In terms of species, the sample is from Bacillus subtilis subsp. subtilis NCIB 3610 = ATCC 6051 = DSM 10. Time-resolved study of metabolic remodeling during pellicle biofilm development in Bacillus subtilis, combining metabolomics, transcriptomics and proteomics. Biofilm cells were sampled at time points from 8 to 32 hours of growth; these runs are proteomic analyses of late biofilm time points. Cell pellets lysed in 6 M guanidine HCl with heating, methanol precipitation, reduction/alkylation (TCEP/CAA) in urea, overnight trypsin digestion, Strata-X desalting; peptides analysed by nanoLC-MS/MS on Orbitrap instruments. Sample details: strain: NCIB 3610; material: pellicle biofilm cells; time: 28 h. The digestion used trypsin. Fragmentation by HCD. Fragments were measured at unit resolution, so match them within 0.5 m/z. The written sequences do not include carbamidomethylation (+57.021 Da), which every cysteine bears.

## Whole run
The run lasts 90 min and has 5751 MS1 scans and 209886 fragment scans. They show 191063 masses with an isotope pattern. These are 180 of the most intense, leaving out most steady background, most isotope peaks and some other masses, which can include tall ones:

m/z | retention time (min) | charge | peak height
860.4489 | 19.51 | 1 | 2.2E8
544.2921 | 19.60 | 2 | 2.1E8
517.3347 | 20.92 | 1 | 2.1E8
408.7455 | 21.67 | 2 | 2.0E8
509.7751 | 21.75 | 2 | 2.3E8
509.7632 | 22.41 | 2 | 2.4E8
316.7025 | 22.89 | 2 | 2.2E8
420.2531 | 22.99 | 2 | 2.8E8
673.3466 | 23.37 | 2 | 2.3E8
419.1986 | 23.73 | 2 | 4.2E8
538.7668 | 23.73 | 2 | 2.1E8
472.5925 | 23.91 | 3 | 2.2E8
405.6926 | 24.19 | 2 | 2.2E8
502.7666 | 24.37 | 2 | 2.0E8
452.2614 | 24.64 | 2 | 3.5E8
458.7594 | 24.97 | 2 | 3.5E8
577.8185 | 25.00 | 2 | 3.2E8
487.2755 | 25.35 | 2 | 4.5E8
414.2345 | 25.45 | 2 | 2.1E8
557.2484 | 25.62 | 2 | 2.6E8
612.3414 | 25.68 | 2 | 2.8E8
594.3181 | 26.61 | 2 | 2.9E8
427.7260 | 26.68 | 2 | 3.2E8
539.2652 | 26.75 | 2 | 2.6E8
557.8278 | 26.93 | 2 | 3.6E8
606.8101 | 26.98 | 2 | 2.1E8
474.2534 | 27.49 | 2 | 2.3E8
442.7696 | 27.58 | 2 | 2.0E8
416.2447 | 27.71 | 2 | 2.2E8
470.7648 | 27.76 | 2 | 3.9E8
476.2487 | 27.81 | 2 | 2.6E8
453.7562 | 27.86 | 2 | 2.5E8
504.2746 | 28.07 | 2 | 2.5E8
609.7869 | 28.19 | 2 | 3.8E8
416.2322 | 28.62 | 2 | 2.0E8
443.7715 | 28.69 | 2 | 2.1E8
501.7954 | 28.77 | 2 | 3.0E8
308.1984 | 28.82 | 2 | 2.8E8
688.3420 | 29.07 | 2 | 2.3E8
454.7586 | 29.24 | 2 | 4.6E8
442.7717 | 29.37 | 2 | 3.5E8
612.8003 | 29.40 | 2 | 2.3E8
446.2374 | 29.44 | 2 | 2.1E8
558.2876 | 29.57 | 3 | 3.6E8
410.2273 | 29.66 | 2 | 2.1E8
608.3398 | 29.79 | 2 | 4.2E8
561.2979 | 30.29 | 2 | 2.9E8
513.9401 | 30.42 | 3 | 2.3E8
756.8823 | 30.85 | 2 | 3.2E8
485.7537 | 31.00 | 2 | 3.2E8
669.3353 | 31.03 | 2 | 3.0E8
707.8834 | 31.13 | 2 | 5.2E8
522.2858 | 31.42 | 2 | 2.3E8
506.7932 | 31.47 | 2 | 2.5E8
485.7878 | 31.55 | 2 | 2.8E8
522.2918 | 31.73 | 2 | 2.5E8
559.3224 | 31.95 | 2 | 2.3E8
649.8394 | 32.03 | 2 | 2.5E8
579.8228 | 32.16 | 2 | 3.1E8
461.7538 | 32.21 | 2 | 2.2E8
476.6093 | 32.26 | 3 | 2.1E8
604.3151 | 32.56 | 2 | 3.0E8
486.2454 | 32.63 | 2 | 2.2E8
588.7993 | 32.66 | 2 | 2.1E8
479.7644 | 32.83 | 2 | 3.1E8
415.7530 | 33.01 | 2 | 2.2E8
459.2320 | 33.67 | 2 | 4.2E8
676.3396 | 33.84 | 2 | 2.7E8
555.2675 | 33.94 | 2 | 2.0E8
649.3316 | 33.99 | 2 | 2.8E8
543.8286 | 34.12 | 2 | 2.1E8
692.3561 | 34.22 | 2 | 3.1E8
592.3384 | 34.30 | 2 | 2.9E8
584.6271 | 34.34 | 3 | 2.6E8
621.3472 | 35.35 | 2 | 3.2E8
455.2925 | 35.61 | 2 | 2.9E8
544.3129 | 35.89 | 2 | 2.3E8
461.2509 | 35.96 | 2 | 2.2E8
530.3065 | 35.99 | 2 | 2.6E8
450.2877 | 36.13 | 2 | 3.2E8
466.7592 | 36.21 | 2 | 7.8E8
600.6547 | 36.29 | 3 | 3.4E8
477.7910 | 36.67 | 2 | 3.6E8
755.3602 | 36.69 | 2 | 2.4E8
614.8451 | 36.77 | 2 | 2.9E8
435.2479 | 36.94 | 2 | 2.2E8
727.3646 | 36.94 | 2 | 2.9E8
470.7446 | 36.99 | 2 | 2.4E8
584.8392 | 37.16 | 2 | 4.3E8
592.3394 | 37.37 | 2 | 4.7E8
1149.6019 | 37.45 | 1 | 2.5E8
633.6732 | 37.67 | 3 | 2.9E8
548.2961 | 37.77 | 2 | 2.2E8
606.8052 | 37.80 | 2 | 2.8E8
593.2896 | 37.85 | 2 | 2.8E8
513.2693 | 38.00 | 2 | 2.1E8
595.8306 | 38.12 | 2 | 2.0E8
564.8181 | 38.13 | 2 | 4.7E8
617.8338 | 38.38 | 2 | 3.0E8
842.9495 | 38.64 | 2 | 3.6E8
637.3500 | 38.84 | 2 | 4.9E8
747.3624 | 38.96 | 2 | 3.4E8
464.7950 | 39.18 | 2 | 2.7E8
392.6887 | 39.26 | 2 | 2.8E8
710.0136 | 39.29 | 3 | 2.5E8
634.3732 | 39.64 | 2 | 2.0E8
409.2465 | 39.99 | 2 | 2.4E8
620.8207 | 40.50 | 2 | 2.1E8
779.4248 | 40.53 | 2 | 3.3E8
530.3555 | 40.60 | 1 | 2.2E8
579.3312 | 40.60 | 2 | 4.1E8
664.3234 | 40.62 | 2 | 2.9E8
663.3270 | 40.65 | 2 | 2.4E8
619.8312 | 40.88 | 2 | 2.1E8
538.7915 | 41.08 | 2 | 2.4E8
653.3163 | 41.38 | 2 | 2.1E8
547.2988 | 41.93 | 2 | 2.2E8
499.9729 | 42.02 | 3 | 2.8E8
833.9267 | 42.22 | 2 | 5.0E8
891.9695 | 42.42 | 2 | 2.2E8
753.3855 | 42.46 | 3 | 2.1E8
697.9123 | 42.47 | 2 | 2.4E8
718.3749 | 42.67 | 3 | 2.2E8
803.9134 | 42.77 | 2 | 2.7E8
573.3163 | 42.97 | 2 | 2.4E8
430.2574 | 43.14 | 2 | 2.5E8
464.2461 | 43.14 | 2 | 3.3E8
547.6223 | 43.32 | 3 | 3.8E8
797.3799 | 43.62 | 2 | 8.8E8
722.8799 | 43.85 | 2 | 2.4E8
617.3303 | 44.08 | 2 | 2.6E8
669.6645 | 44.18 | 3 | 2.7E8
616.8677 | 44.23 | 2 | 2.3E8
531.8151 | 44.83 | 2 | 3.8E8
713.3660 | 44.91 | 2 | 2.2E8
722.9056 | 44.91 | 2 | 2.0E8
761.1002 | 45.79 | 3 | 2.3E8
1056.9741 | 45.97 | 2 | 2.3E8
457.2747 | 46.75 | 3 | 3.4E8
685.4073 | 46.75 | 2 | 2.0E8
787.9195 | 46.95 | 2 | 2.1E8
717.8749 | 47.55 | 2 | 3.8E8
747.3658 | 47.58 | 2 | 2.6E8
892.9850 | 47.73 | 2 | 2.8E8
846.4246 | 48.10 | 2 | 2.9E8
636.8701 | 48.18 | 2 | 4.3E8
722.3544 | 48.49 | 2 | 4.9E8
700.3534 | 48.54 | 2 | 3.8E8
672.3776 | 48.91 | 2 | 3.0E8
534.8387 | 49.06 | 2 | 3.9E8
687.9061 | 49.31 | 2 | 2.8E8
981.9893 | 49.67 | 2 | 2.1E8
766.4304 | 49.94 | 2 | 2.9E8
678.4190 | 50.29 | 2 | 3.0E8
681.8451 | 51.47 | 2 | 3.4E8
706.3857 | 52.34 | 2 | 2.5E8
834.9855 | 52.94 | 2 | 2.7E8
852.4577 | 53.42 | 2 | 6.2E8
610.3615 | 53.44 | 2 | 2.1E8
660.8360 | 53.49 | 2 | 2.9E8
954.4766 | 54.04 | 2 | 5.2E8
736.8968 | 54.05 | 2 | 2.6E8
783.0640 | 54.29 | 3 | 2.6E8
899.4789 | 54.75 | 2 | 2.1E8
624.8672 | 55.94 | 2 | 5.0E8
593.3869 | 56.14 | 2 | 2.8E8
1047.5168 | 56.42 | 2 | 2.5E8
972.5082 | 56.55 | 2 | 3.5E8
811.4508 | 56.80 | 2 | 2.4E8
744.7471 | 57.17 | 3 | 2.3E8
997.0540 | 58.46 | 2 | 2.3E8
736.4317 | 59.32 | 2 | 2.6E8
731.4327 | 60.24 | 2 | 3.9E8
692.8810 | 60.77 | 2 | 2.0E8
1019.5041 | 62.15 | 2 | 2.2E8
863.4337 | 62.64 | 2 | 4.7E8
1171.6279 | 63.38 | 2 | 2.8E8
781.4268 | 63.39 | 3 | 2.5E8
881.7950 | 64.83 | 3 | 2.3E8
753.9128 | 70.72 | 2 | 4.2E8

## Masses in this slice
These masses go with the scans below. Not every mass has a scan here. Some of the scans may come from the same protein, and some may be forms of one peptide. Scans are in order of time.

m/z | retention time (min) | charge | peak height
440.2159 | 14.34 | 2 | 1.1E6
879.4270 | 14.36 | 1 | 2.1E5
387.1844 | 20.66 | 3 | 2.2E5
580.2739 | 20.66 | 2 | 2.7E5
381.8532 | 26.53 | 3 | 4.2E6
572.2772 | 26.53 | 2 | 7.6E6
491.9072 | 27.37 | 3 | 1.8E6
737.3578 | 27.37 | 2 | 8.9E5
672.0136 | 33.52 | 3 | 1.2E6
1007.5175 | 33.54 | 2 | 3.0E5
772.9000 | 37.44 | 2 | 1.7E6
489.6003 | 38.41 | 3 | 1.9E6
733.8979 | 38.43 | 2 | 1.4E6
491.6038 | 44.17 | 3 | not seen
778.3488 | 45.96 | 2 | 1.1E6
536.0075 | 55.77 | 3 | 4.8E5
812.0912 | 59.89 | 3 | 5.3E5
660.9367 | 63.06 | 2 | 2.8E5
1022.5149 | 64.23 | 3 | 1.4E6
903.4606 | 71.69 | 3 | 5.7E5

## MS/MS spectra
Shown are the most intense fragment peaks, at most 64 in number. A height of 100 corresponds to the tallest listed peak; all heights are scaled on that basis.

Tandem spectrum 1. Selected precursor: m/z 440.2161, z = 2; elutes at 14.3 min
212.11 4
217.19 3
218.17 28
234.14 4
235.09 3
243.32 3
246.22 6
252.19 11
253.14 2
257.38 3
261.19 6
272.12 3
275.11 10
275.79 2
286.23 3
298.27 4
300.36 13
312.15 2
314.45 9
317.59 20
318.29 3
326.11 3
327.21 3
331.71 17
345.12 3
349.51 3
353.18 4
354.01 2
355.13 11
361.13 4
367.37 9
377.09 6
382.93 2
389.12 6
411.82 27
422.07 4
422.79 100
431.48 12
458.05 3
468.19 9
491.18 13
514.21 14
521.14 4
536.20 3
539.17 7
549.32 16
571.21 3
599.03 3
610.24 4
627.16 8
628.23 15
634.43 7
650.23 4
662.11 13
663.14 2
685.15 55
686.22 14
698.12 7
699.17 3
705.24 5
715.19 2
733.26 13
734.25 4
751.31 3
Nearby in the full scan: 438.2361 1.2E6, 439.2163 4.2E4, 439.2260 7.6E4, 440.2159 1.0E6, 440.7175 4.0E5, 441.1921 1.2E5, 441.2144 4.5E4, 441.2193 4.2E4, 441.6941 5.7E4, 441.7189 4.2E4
Ranked matches:
1) GHGHCIAK: confident, 99%
Source protein: Acetoin:2,6-dichlorophenolindophenol oxidoreductase subunit alpha (acoA, O31404)
Peak annotations: y2+ 218.17, y4+ 491.18, y5+ 628.23, y6+ 685.15, y7++ 411.82, b3+ 252.19, b4+ 389.12, b5+ 549.32, b5++ 275.11, b6+ 662.11, b6++ 331.71, b7+ 733.26, b7++ 367.37, b3-H2O+ 234.14, b7-H2O+ 715.19, precursor-H2O++ 431.48, b6+ M+1 663.14, y6+ M+1 686.22, b7+ M+1 734.25

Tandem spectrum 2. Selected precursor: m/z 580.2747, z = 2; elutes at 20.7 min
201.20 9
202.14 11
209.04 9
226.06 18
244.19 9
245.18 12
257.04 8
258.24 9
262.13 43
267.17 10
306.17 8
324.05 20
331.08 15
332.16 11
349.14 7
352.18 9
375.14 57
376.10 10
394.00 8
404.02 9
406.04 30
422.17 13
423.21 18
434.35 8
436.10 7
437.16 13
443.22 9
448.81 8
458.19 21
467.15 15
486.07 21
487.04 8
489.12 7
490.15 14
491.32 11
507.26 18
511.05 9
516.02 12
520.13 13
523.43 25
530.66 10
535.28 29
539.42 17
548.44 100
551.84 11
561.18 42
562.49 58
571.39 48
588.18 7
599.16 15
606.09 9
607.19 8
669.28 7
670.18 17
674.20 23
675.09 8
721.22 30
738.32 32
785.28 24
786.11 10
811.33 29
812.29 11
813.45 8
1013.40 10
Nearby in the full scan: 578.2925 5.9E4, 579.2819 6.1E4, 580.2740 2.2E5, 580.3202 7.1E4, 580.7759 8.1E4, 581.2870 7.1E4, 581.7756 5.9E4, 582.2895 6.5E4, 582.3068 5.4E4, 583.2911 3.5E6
Ranked matches:
1) GGSM(+15.99)HIADLDK: confident, 99%
Source protein: Acetoin:2,6-dichlorophenolindophenol oxidoreductase subunit alpha (acoA, O31404)
Peak annotations: y2+ 262.13, y3+ 375.14, y4+ 490.15, y5+ 561.18, y6+ 674.20, y7+ 811.33, y10++ 551.84, b4+ 349.14, b5+ 486.07, b6+ 599.16, b7+ 670.18, b8+ 785.28, b10+ 1013.40, b4-H2O+ 331.08, precursor-H2O++ 571.39, y3+ M+1 376.10, b5+ M+1 487.04, y6+ M+1 675.09, b8+ M+1 786.11, y7+ M+1 812.29

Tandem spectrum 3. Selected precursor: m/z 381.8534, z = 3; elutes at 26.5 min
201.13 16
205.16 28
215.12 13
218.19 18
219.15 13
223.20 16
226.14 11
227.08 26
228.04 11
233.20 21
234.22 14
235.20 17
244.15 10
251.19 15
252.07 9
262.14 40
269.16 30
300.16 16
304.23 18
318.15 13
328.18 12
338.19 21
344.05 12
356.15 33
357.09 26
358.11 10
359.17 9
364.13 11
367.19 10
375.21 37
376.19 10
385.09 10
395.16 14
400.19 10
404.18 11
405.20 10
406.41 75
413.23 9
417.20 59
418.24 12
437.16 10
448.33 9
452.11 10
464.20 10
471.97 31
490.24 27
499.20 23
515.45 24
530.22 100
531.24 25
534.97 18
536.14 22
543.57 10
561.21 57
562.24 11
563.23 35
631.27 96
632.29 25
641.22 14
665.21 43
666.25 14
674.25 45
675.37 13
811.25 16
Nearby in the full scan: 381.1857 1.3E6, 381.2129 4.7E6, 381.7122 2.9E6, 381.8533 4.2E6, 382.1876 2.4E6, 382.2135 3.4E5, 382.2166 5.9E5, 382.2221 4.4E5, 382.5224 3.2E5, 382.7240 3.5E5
Compared with scan 2, this peptide measures about 16.00 Da lighter. Recurring here: scan 2's y2+, y3+, y4+, y5+ and y6+.
Ranked matches:
1) GGSMHIADLDK: confident, 99%
Source protein: Acetoin:2,6-dichlorophenolindophenol oxidoreductase subunit alpha (acoA, O31404)
Peak annotations: y2+ 262.14, y3+ 375.21, y4+ 490.24, y5+ 561.21, y6+ 674.25, y7++ 406.41, y8++ 471.97, y9++ 515.45, b8++ 385.09, b10++ 499.20, y2-H2O+ 244.15, y3+ M+1 376.19, y5+ M+1 562.24, y6+ M+1 675.37

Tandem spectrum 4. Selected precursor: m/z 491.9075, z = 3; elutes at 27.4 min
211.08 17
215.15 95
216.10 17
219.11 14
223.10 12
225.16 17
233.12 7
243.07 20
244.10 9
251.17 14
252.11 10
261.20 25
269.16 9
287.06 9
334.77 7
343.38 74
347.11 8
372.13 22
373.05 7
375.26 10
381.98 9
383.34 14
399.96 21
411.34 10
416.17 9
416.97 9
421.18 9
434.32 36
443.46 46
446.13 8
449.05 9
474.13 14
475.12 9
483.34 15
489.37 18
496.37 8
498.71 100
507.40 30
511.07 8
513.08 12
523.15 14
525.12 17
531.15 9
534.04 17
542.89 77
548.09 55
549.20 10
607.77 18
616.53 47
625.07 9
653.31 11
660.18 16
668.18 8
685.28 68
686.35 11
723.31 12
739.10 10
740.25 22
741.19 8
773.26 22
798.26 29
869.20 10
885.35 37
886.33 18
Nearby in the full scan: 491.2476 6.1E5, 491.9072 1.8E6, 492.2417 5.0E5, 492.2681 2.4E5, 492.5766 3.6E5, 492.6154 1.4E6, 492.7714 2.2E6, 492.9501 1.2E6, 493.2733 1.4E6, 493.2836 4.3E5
Ranked matches:
1) ELFAQSIHNGSDR: confident, 99%
Source protein: Transcriptional activator RocR (rocR, P38022)
Peak annotations: y4+ 434.32, y5+ 548.09, y6+ 685.28, y6++ 343.38, y7+ 798.26, y7++ 399.96, y8+ 885.35, y8++ 443.46, y9++ 507.40, y10++ 542.89, y11++ 616.53, b2+ 243.07, y4-H2O+ 416.17, y5-NH3+ 531.15, b2-H2O+ 225.16, b3-H2O+ 372.13, a2+ 215.15, b3-H2O+ M+1 373.05, y6+ M+1 686.35, y8+ M+1 886.33

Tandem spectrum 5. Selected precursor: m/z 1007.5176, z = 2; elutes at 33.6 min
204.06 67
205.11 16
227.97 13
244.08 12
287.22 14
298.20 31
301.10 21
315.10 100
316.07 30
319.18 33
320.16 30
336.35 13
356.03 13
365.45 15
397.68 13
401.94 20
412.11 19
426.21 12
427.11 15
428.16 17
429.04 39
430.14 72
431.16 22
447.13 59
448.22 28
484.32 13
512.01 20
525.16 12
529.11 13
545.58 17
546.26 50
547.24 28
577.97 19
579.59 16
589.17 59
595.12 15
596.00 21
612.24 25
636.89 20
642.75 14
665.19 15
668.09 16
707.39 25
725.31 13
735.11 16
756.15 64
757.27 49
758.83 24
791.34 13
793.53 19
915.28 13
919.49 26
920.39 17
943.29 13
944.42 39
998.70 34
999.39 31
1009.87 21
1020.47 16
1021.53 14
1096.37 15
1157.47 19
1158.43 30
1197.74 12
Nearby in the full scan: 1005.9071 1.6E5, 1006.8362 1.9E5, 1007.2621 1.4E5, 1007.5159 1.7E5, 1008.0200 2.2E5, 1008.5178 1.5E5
Ranked matches:
1) GQEITTINHTYPIVQDGK: confident, 99%
Source protein: Transcriptional activator RocR (rocR, P38022)
Peak annotations: y2+ 204.06, y3+ 319.18, y4+ 447.13, y5+ 546.26, y8+ 919.49, y9+ 1020.47, y10+ 1157.47, b3+ 315.10, b4+ 428.16, y3-H2O+ 301.10, y4-NH3+ 430.14, b6-H2O+ 612.24, b7-H2O+ 725.31, precursor-H2O++ 998.70, precursor-NH3++ 999.39, y4-NH3+ M+1 431.16, y8+ M+1 920.39

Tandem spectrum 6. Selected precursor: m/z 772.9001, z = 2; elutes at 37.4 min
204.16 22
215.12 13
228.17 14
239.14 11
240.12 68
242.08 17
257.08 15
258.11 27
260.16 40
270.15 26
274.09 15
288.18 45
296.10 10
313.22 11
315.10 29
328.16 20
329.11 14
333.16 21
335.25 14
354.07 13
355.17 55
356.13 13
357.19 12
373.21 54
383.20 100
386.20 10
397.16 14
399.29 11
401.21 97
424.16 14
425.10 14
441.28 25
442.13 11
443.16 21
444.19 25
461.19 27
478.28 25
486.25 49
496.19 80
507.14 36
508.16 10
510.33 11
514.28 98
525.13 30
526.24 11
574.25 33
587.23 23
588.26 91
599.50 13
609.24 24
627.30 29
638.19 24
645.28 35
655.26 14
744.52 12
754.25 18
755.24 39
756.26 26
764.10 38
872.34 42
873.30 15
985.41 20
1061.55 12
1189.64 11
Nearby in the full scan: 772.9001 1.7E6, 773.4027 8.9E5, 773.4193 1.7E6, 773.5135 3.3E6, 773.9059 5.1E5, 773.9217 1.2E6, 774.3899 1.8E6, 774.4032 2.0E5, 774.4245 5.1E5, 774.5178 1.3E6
Ranked matches:
1) QQDSTLVQALQEGK: confident, 99%
Source protein: Transcriptional activator RocR (rocR, P38022)
Peak annotations: y2+ 204.16, y3+ 333.16, y4+ 461.19, y5+ 574.25, y6+ 645.28, y8+ 872.34, y9+ 985.41, y11++ 587.23, b2+ 257.08, y3-H2O+ 315.10, y4-H2O+ 443.16, y4-NH3+ 444.19, y6-H2O+ 627.30, b2-H2O+ 239.14, b2-NH3+ 240.12, b3-H2O+ 354.07, b3-NH3+ 355.17, b6-H2O+ 655.26, b7-H2O+ 754.25, precursor-H2O++ 764.10, b3-NH3+ M+1 356.13, y8+ M+1 873.30

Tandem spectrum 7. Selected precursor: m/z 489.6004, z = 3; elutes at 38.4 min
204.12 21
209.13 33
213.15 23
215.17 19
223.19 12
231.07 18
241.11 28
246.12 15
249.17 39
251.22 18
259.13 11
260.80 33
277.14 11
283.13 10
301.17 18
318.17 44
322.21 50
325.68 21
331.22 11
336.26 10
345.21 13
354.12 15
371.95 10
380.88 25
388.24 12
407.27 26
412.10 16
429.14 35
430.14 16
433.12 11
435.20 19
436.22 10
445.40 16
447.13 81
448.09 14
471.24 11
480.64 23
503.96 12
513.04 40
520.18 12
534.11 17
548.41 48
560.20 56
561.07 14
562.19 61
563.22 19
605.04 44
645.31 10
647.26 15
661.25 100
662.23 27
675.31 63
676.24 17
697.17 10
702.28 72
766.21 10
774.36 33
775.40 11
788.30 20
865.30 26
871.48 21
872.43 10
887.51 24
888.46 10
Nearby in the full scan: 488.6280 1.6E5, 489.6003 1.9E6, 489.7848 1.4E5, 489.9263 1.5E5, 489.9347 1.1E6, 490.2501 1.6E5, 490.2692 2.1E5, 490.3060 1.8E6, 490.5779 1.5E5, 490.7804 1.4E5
Ranked matches:
1) EELAHLITIENGK: confident, 99%
Source protein: Malonate-semialdehyde dehydrogenase (iolA, P42412)
Peak annotations: y2+ 204.12, y3+ 318.17, y4+ 447.13, y5+ 560.20, y6+ 661.25, y6++ 331.22, y7+ 774.36, y8+ 887.51, y9++ 513.04, y10++ 548.41, y11++ 605.04, b2+ 259.13, b3-H2O+ 354.12, b5-H2O+ 562.19, a2+ 231.07, y4+ M+1 448.09, y5+ M+1 561.07, b5-H2O+ M+1 563.22, y6+ M+1 662.23, y7+ M+1 775.40, y8+ M+1 888.46

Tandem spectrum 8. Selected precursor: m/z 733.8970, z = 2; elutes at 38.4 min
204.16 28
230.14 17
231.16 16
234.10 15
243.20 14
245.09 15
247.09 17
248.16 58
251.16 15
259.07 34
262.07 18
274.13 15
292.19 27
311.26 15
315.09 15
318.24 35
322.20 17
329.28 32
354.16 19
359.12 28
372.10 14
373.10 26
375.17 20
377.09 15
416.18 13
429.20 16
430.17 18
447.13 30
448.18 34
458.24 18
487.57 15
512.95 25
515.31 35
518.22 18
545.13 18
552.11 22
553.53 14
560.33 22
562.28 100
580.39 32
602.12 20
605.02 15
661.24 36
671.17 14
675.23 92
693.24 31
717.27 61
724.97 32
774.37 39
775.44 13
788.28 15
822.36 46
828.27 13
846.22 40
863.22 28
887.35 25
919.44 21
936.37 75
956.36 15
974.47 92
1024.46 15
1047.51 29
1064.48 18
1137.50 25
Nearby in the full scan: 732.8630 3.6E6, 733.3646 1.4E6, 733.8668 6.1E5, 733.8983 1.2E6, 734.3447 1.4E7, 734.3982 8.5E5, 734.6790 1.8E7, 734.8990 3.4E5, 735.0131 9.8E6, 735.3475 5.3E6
The same neutral mass as scan 7, at another charge and at about the same time. The peaks in common include that scan's y3+, y4+, y5+, y6+, y7+, y8+, y9++ and y11++.
Ranked matches:
1) EELAHLITIENGK: confident, 99%
Source protein: Malonate-semialdehyde dehydrogenase (iolA, P42412)
Peak annotations: y2+ 204.16, y3+ 318.24, y4+ 447.13, y5+ 560.33, y6+ 661.24, y7+ 774.37, y8+ 887.35, y9+ 1024.46, y9++ 512.95, y11++ 605.02, b2+ 259.07, b3+ 372.10, b5+ 580.39, b6+ 693.24, y4-H2O+ 429.20, y4-NH3+ 430.17, b3-H2O+ 354.16, b5-H2O+ 562.28, b6-H2O+ 675.23, b7-H2O+ 788.28, a5+ 552.11, precursor-H2O++ 724.97, y7+ M+1 775.44

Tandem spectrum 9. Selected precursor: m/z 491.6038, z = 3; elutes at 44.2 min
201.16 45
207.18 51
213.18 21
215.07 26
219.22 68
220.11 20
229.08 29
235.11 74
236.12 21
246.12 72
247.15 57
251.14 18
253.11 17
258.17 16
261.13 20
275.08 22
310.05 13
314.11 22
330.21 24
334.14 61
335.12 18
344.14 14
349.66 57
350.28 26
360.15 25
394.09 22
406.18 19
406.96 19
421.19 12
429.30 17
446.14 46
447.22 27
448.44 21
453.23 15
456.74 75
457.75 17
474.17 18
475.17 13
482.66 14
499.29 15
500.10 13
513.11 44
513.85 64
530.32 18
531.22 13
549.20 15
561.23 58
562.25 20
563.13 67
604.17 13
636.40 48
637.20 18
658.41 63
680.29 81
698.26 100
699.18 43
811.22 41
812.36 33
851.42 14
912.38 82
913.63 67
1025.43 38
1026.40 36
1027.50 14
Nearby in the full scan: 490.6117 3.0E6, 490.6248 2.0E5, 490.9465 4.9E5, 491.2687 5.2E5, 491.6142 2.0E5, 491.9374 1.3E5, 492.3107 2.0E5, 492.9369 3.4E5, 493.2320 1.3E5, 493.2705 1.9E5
Ranked matches:
1) ISFVITIHDAEAR with an M+1 precursor: probable, 90%
Source protein: General stress protein 16U (yceD, P80875)
Peak annotations: y2+ 246.12, y4+ 446.14, y5+ 561.23, y6+ 698.26, y6++ 349.66, y7+ 811.22, y7++ 406.18, y8+ 912.38, y9+ 1025.43, y9++ 513.11, y10++ 563.13, y11++ 636.40, y12++ 680.29, b2+ 201.16, b9++ 513.85, b10++ 549.20, y2-NH3+ 229.08, b3-H2O+ 330.21, y8++ or b8++ 456.74, y5+ M+1 562.25, y6+ M+1 699.18

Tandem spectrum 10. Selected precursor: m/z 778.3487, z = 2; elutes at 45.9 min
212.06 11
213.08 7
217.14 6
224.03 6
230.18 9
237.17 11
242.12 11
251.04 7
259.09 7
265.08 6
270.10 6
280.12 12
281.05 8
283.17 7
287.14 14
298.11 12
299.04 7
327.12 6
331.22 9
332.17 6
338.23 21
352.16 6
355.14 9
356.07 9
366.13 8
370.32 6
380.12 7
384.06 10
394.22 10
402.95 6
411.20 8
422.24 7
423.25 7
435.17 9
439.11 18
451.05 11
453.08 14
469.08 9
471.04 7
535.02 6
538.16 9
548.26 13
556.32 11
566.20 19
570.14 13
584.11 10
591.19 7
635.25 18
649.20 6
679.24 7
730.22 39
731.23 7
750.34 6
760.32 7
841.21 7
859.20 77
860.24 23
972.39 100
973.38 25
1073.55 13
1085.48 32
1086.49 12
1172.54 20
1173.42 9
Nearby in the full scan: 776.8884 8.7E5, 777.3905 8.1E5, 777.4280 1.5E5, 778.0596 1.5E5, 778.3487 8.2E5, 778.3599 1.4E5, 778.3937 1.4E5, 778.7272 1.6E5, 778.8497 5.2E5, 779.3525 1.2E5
Ranked matches:
1) N(+0.98)GGGPSLIECMTYR: probable, 95%
Source protein: Acetoin:2,6-dichlorophenolindophenol oxidoreductase subunit alpha (acoA, O31404)
Peak annotations: y2+ 338.23, y3+ 439.11, y4+ 570.14, y5+ 730.22, y6+ 859.20, y7+ 972.39, y8+ 1085.48, y9+ 1172.54, y10++ 635.25, b3+ 230.18, b4+ 287.14, b5+ 384.06, b6+ 471.04, b7+ 584.11, y3-NH3+ 422.24, y6-H2O+ 841.21, b3-H2O+ 212.06, b4-NH3+ 270.10, b5-H2O+ 366.13, b6-H2O+ 453.08, b7-H2O+ 566.20, b8-H2O+ 679.24, a4+ 259.09, y5+ M+1 731.23, y6+ M+1 860.24, y7+ M+1 973.38, y8+ M+1 1086.49, y9+ M+1 1173.42

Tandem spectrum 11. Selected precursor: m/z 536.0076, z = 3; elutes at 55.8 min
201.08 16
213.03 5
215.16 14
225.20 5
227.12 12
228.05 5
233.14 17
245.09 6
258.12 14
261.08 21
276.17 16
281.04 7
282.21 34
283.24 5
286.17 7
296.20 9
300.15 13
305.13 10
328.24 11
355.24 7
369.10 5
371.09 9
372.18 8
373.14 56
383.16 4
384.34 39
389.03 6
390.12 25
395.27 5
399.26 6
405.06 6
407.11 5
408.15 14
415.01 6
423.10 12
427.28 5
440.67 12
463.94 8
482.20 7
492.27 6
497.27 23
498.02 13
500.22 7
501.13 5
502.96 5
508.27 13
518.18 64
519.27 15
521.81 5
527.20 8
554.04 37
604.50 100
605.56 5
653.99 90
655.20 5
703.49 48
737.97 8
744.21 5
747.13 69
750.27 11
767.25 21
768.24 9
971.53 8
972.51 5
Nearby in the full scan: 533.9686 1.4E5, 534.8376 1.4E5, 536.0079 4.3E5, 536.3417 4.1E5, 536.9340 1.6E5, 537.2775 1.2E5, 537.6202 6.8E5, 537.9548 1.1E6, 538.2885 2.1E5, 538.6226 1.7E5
Ranked matches:
1) LSVVTLIIPPLRER: confident, 99%
Source protein: Transcriptional activator RocR (rocR, P38022)
Peak annotations: y6+ 767.25, y6++ 384.34, y7++ 440.67, y8++ 497.27, y9++ 554.04, y10++ 604.50, y11++ 653.99, y12++ 703.49, y13++ 747.13, b2+ 201.08, b3+ 300.15, b4+ 399.26, b5+ 500.22, y2-H2O+ 286.17, b3-H2O+ 282.21, b5-H2O+ 482.20, b10-H2O++ 508.27, y6+ M+1 768.24

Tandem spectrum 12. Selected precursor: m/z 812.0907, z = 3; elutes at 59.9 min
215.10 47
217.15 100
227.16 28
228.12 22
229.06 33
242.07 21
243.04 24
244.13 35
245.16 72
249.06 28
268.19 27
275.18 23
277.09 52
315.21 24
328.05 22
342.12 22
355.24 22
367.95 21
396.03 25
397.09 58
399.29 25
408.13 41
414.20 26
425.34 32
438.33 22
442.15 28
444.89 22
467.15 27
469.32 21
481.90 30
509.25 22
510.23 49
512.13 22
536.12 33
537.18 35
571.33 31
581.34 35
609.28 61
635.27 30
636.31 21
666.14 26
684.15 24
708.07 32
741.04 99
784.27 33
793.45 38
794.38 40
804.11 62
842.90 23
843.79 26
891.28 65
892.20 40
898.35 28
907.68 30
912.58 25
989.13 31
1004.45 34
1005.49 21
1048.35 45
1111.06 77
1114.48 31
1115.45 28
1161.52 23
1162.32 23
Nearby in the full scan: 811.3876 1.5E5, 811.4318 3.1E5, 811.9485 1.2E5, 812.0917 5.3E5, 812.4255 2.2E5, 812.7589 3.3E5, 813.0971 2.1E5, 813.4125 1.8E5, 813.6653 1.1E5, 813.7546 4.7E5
Ranked matches:
1) TIPFYQVTLTEHLSPFQAWR: probable, 90%
Source protein: Guanine deaminase (guaD, O34598)
Peak annotations: y6+ 804.11, y7+ 891.28, y8+ 1004.45, y9++ 571.33, y13++ 793.45, y14++ 842.90, y18++ 1111.06, b2+ 215.10, y3-H2O+ 414.20, y7+ M+1 892.20, y8+ M+1 1005.49

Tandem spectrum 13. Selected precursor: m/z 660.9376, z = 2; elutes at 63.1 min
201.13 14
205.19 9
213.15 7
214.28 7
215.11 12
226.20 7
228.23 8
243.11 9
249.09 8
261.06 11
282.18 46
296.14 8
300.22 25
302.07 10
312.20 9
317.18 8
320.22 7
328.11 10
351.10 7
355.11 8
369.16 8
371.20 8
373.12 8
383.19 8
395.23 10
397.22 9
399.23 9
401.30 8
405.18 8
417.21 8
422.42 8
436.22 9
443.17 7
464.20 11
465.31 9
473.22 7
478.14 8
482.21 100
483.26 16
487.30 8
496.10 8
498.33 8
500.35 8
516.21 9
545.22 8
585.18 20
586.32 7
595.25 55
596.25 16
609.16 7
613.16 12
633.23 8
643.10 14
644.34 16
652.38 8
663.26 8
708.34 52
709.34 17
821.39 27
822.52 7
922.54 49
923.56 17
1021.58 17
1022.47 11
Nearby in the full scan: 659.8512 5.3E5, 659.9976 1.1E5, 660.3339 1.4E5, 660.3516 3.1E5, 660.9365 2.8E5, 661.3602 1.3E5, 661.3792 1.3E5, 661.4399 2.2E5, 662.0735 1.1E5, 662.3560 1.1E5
Against scan 11, the neutral mass is about 285.14 Da lighter. Shared peaks include scan 11's b2+, b3+, b4+ and b5+. Shifted by that mass: scan 11's y6+ to 482.21 (y4+ here).
Ranked matches:
1) LSVVTLIIPPLR: confident, 99%
Source protein: Transcriptional activator RocR (rocR, P38022)
Peak annotations: y4+ 482.21, y5+ 595.25, y6+ 708.34, y8+ 922.54, y9+ 1021.58, b2+ 201.13, b3+ 300.22, b4+ 399.23, b5+ 500.35, b6+ 613.16, y4-H2O+ 464.20, b3-H2O+ 282.18, a4+ 371.20, y7+ or b8-H2O+ 821.39, y4+ M+1 483.26, y5+ M+1 596.25, y6+ M+1 709.34, y8+ M+1 923.56, y9+ M+1 1022.47

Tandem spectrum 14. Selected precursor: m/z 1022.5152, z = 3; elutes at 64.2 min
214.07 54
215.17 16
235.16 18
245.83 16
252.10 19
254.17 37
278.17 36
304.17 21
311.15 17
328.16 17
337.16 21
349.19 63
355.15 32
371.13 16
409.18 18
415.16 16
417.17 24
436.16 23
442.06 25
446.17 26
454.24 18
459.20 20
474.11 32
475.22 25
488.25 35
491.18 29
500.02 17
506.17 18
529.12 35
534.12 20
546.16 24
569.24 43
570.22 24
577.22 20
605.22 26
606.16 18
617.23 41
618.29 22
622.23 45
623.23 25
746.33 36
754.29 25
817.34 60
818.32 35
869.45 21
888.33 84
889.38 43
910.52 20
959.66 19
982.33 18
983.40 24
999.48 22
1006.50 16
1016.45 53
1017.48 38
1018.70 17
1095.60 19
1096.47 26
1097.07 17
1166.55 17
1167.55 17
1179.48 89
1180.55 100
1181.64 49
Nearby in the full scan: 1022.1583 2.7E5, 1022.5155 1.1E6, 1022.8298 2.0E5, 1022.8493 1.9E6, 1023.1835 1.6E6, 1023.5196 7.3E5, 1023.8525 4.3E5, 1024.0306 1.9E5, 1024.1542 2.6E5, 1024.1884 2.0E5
Ranked matches:
1) AAAYNMPGVTVDGKDILAVYQAAEEAIER: probable, 90%
Source protein: Acetoin:2,6-dichlorophenolindophenol oxidoreductase subunit alpha (acoA, O31404)
Peak annotations: y2+ 304.17, y3+ 417.17, y4+ 488.25, y5+ 617.23, y6+ 746.33, y7+ 817.34, y7++ 409.18, y8+ 888.33, y9+ 1016.45, y10+ 1179.48, b3+ 214.07, b5+ 491.18, b6+ 622.23, b5-NH3+ 474.11, b6-NH3+ 605.22, y5+ M+1 618.29, y7+ M+1 818.32, y8+ M+1 889.38, y9+ M+1 1017.48

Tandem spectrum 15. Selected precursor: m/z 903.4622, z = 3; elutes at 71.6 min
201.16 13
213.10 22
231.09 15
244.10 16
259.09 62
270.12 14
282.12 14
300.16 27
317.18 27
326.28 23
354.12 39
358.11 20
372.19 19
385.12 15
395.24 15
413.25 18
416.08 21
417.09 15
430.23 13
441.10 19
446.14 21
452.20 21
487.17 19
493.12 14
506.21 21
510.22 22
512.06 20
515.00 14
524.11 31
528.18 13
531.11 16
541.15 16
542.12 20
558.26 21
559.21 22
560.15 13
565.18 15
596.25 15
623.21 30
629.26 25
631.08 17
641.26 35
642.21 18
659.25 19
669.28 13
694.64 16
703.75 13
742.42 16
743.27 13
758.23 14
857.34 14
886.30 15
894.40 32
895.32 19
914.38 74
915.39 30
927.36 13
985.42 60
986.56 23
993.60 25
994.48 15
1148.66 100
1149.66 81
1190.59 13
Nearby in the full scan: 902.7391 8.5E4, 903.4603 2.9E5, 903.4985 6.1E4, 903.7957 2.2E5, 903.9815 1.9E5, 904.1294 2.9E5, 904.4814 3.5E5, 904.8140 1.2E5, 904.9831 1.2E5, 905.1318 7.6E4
Ranked matches:
1) SGGPFISQNCAALPDSLVESILFGTK: probable, 90%
Source protein: Transcriptional activator RocR (rocR, P38022)
Peak annotations: y4+ 452.20, y5+ 565.18, y8+ 894.40, y9+ 993.60, b5+ 446.14, b6+ 559.21, b12+ 1190.59, b15++ 758.23, y2-NH3+ 231.09, y8+ M+1 895.32, y9+ M+1 994.48

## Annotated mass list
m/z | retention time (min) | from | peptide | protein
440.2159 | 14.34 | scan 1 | GHGHCIAK | acoA
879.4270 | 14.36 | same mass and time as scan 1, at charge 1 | GHGHCIAK | acoA
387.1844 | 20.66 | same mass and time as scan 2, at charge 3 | GGSM(+15.99)HIADLDK | acoA
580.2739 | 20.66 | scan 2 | GGSM(+15.99)HIADLDK | acoA
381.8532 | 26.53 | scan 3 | GGSMHIADLDK | acoA
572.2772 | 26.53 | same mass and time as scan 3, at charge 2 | GGSMHIADLDK | acoA
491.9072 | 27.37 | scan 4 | ELFAQSIHNGSDR | rocR
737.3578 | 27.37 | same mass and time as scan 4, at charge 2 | ELFAQSIHNGSDR | rocR
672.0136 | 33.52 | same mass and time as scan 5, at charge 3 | GQEITTINHTYPIVQDGK | rocR
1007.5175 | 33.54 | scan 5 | GQEITTINHTYPIVQDGK | rocR
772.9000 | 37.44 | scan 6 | QQDSTLVQALQEGK | rocR
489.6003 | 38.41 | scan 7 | EELAHLITIENGK | iolA
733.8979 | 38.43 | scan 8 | EELAHLITIENGK | iolA
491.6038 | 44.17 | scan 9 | ISFVITIHDAEAR with an M+1 precursor | yceD
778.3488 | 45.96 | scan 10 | N(+0.98)GGGPSLIECMTYR | acoA
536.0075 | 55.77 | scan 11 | LSVVTLIIPPLRER | rocR
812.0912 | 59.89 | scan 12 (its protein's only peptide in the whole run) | TIPFYQVTLTEHLSPFQAWR | guaD (rests on one peptide)
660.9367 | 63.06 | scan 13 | LSVVTLIIPPLR | rocR
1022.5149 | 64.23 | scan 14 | AAAYNMPGVTVDGKDILAVYQAAEEAIER | acoA
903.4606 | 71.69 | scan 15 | SGGPFISQNCAALPDSLVESILFGTK | rocR

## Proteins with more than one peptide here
- Scans 1, 2, 3, 10 and 14: 4 peptides of Acetoin:2,6-dichlorophenolindophenol oxidoreductase subunit alpha (acoA, O31404). These scans cover residues 75-82, 105-115, 203-231 and 234-247 of its 333 residues.
- Scans 4, 5, 6, 11, 13 and 15: 6 peptides of Transcriptional activator RocR (rocR, P38022). These scans cover residues 64-77, 91-108, 178-216 and 303-316 of its 461 residues.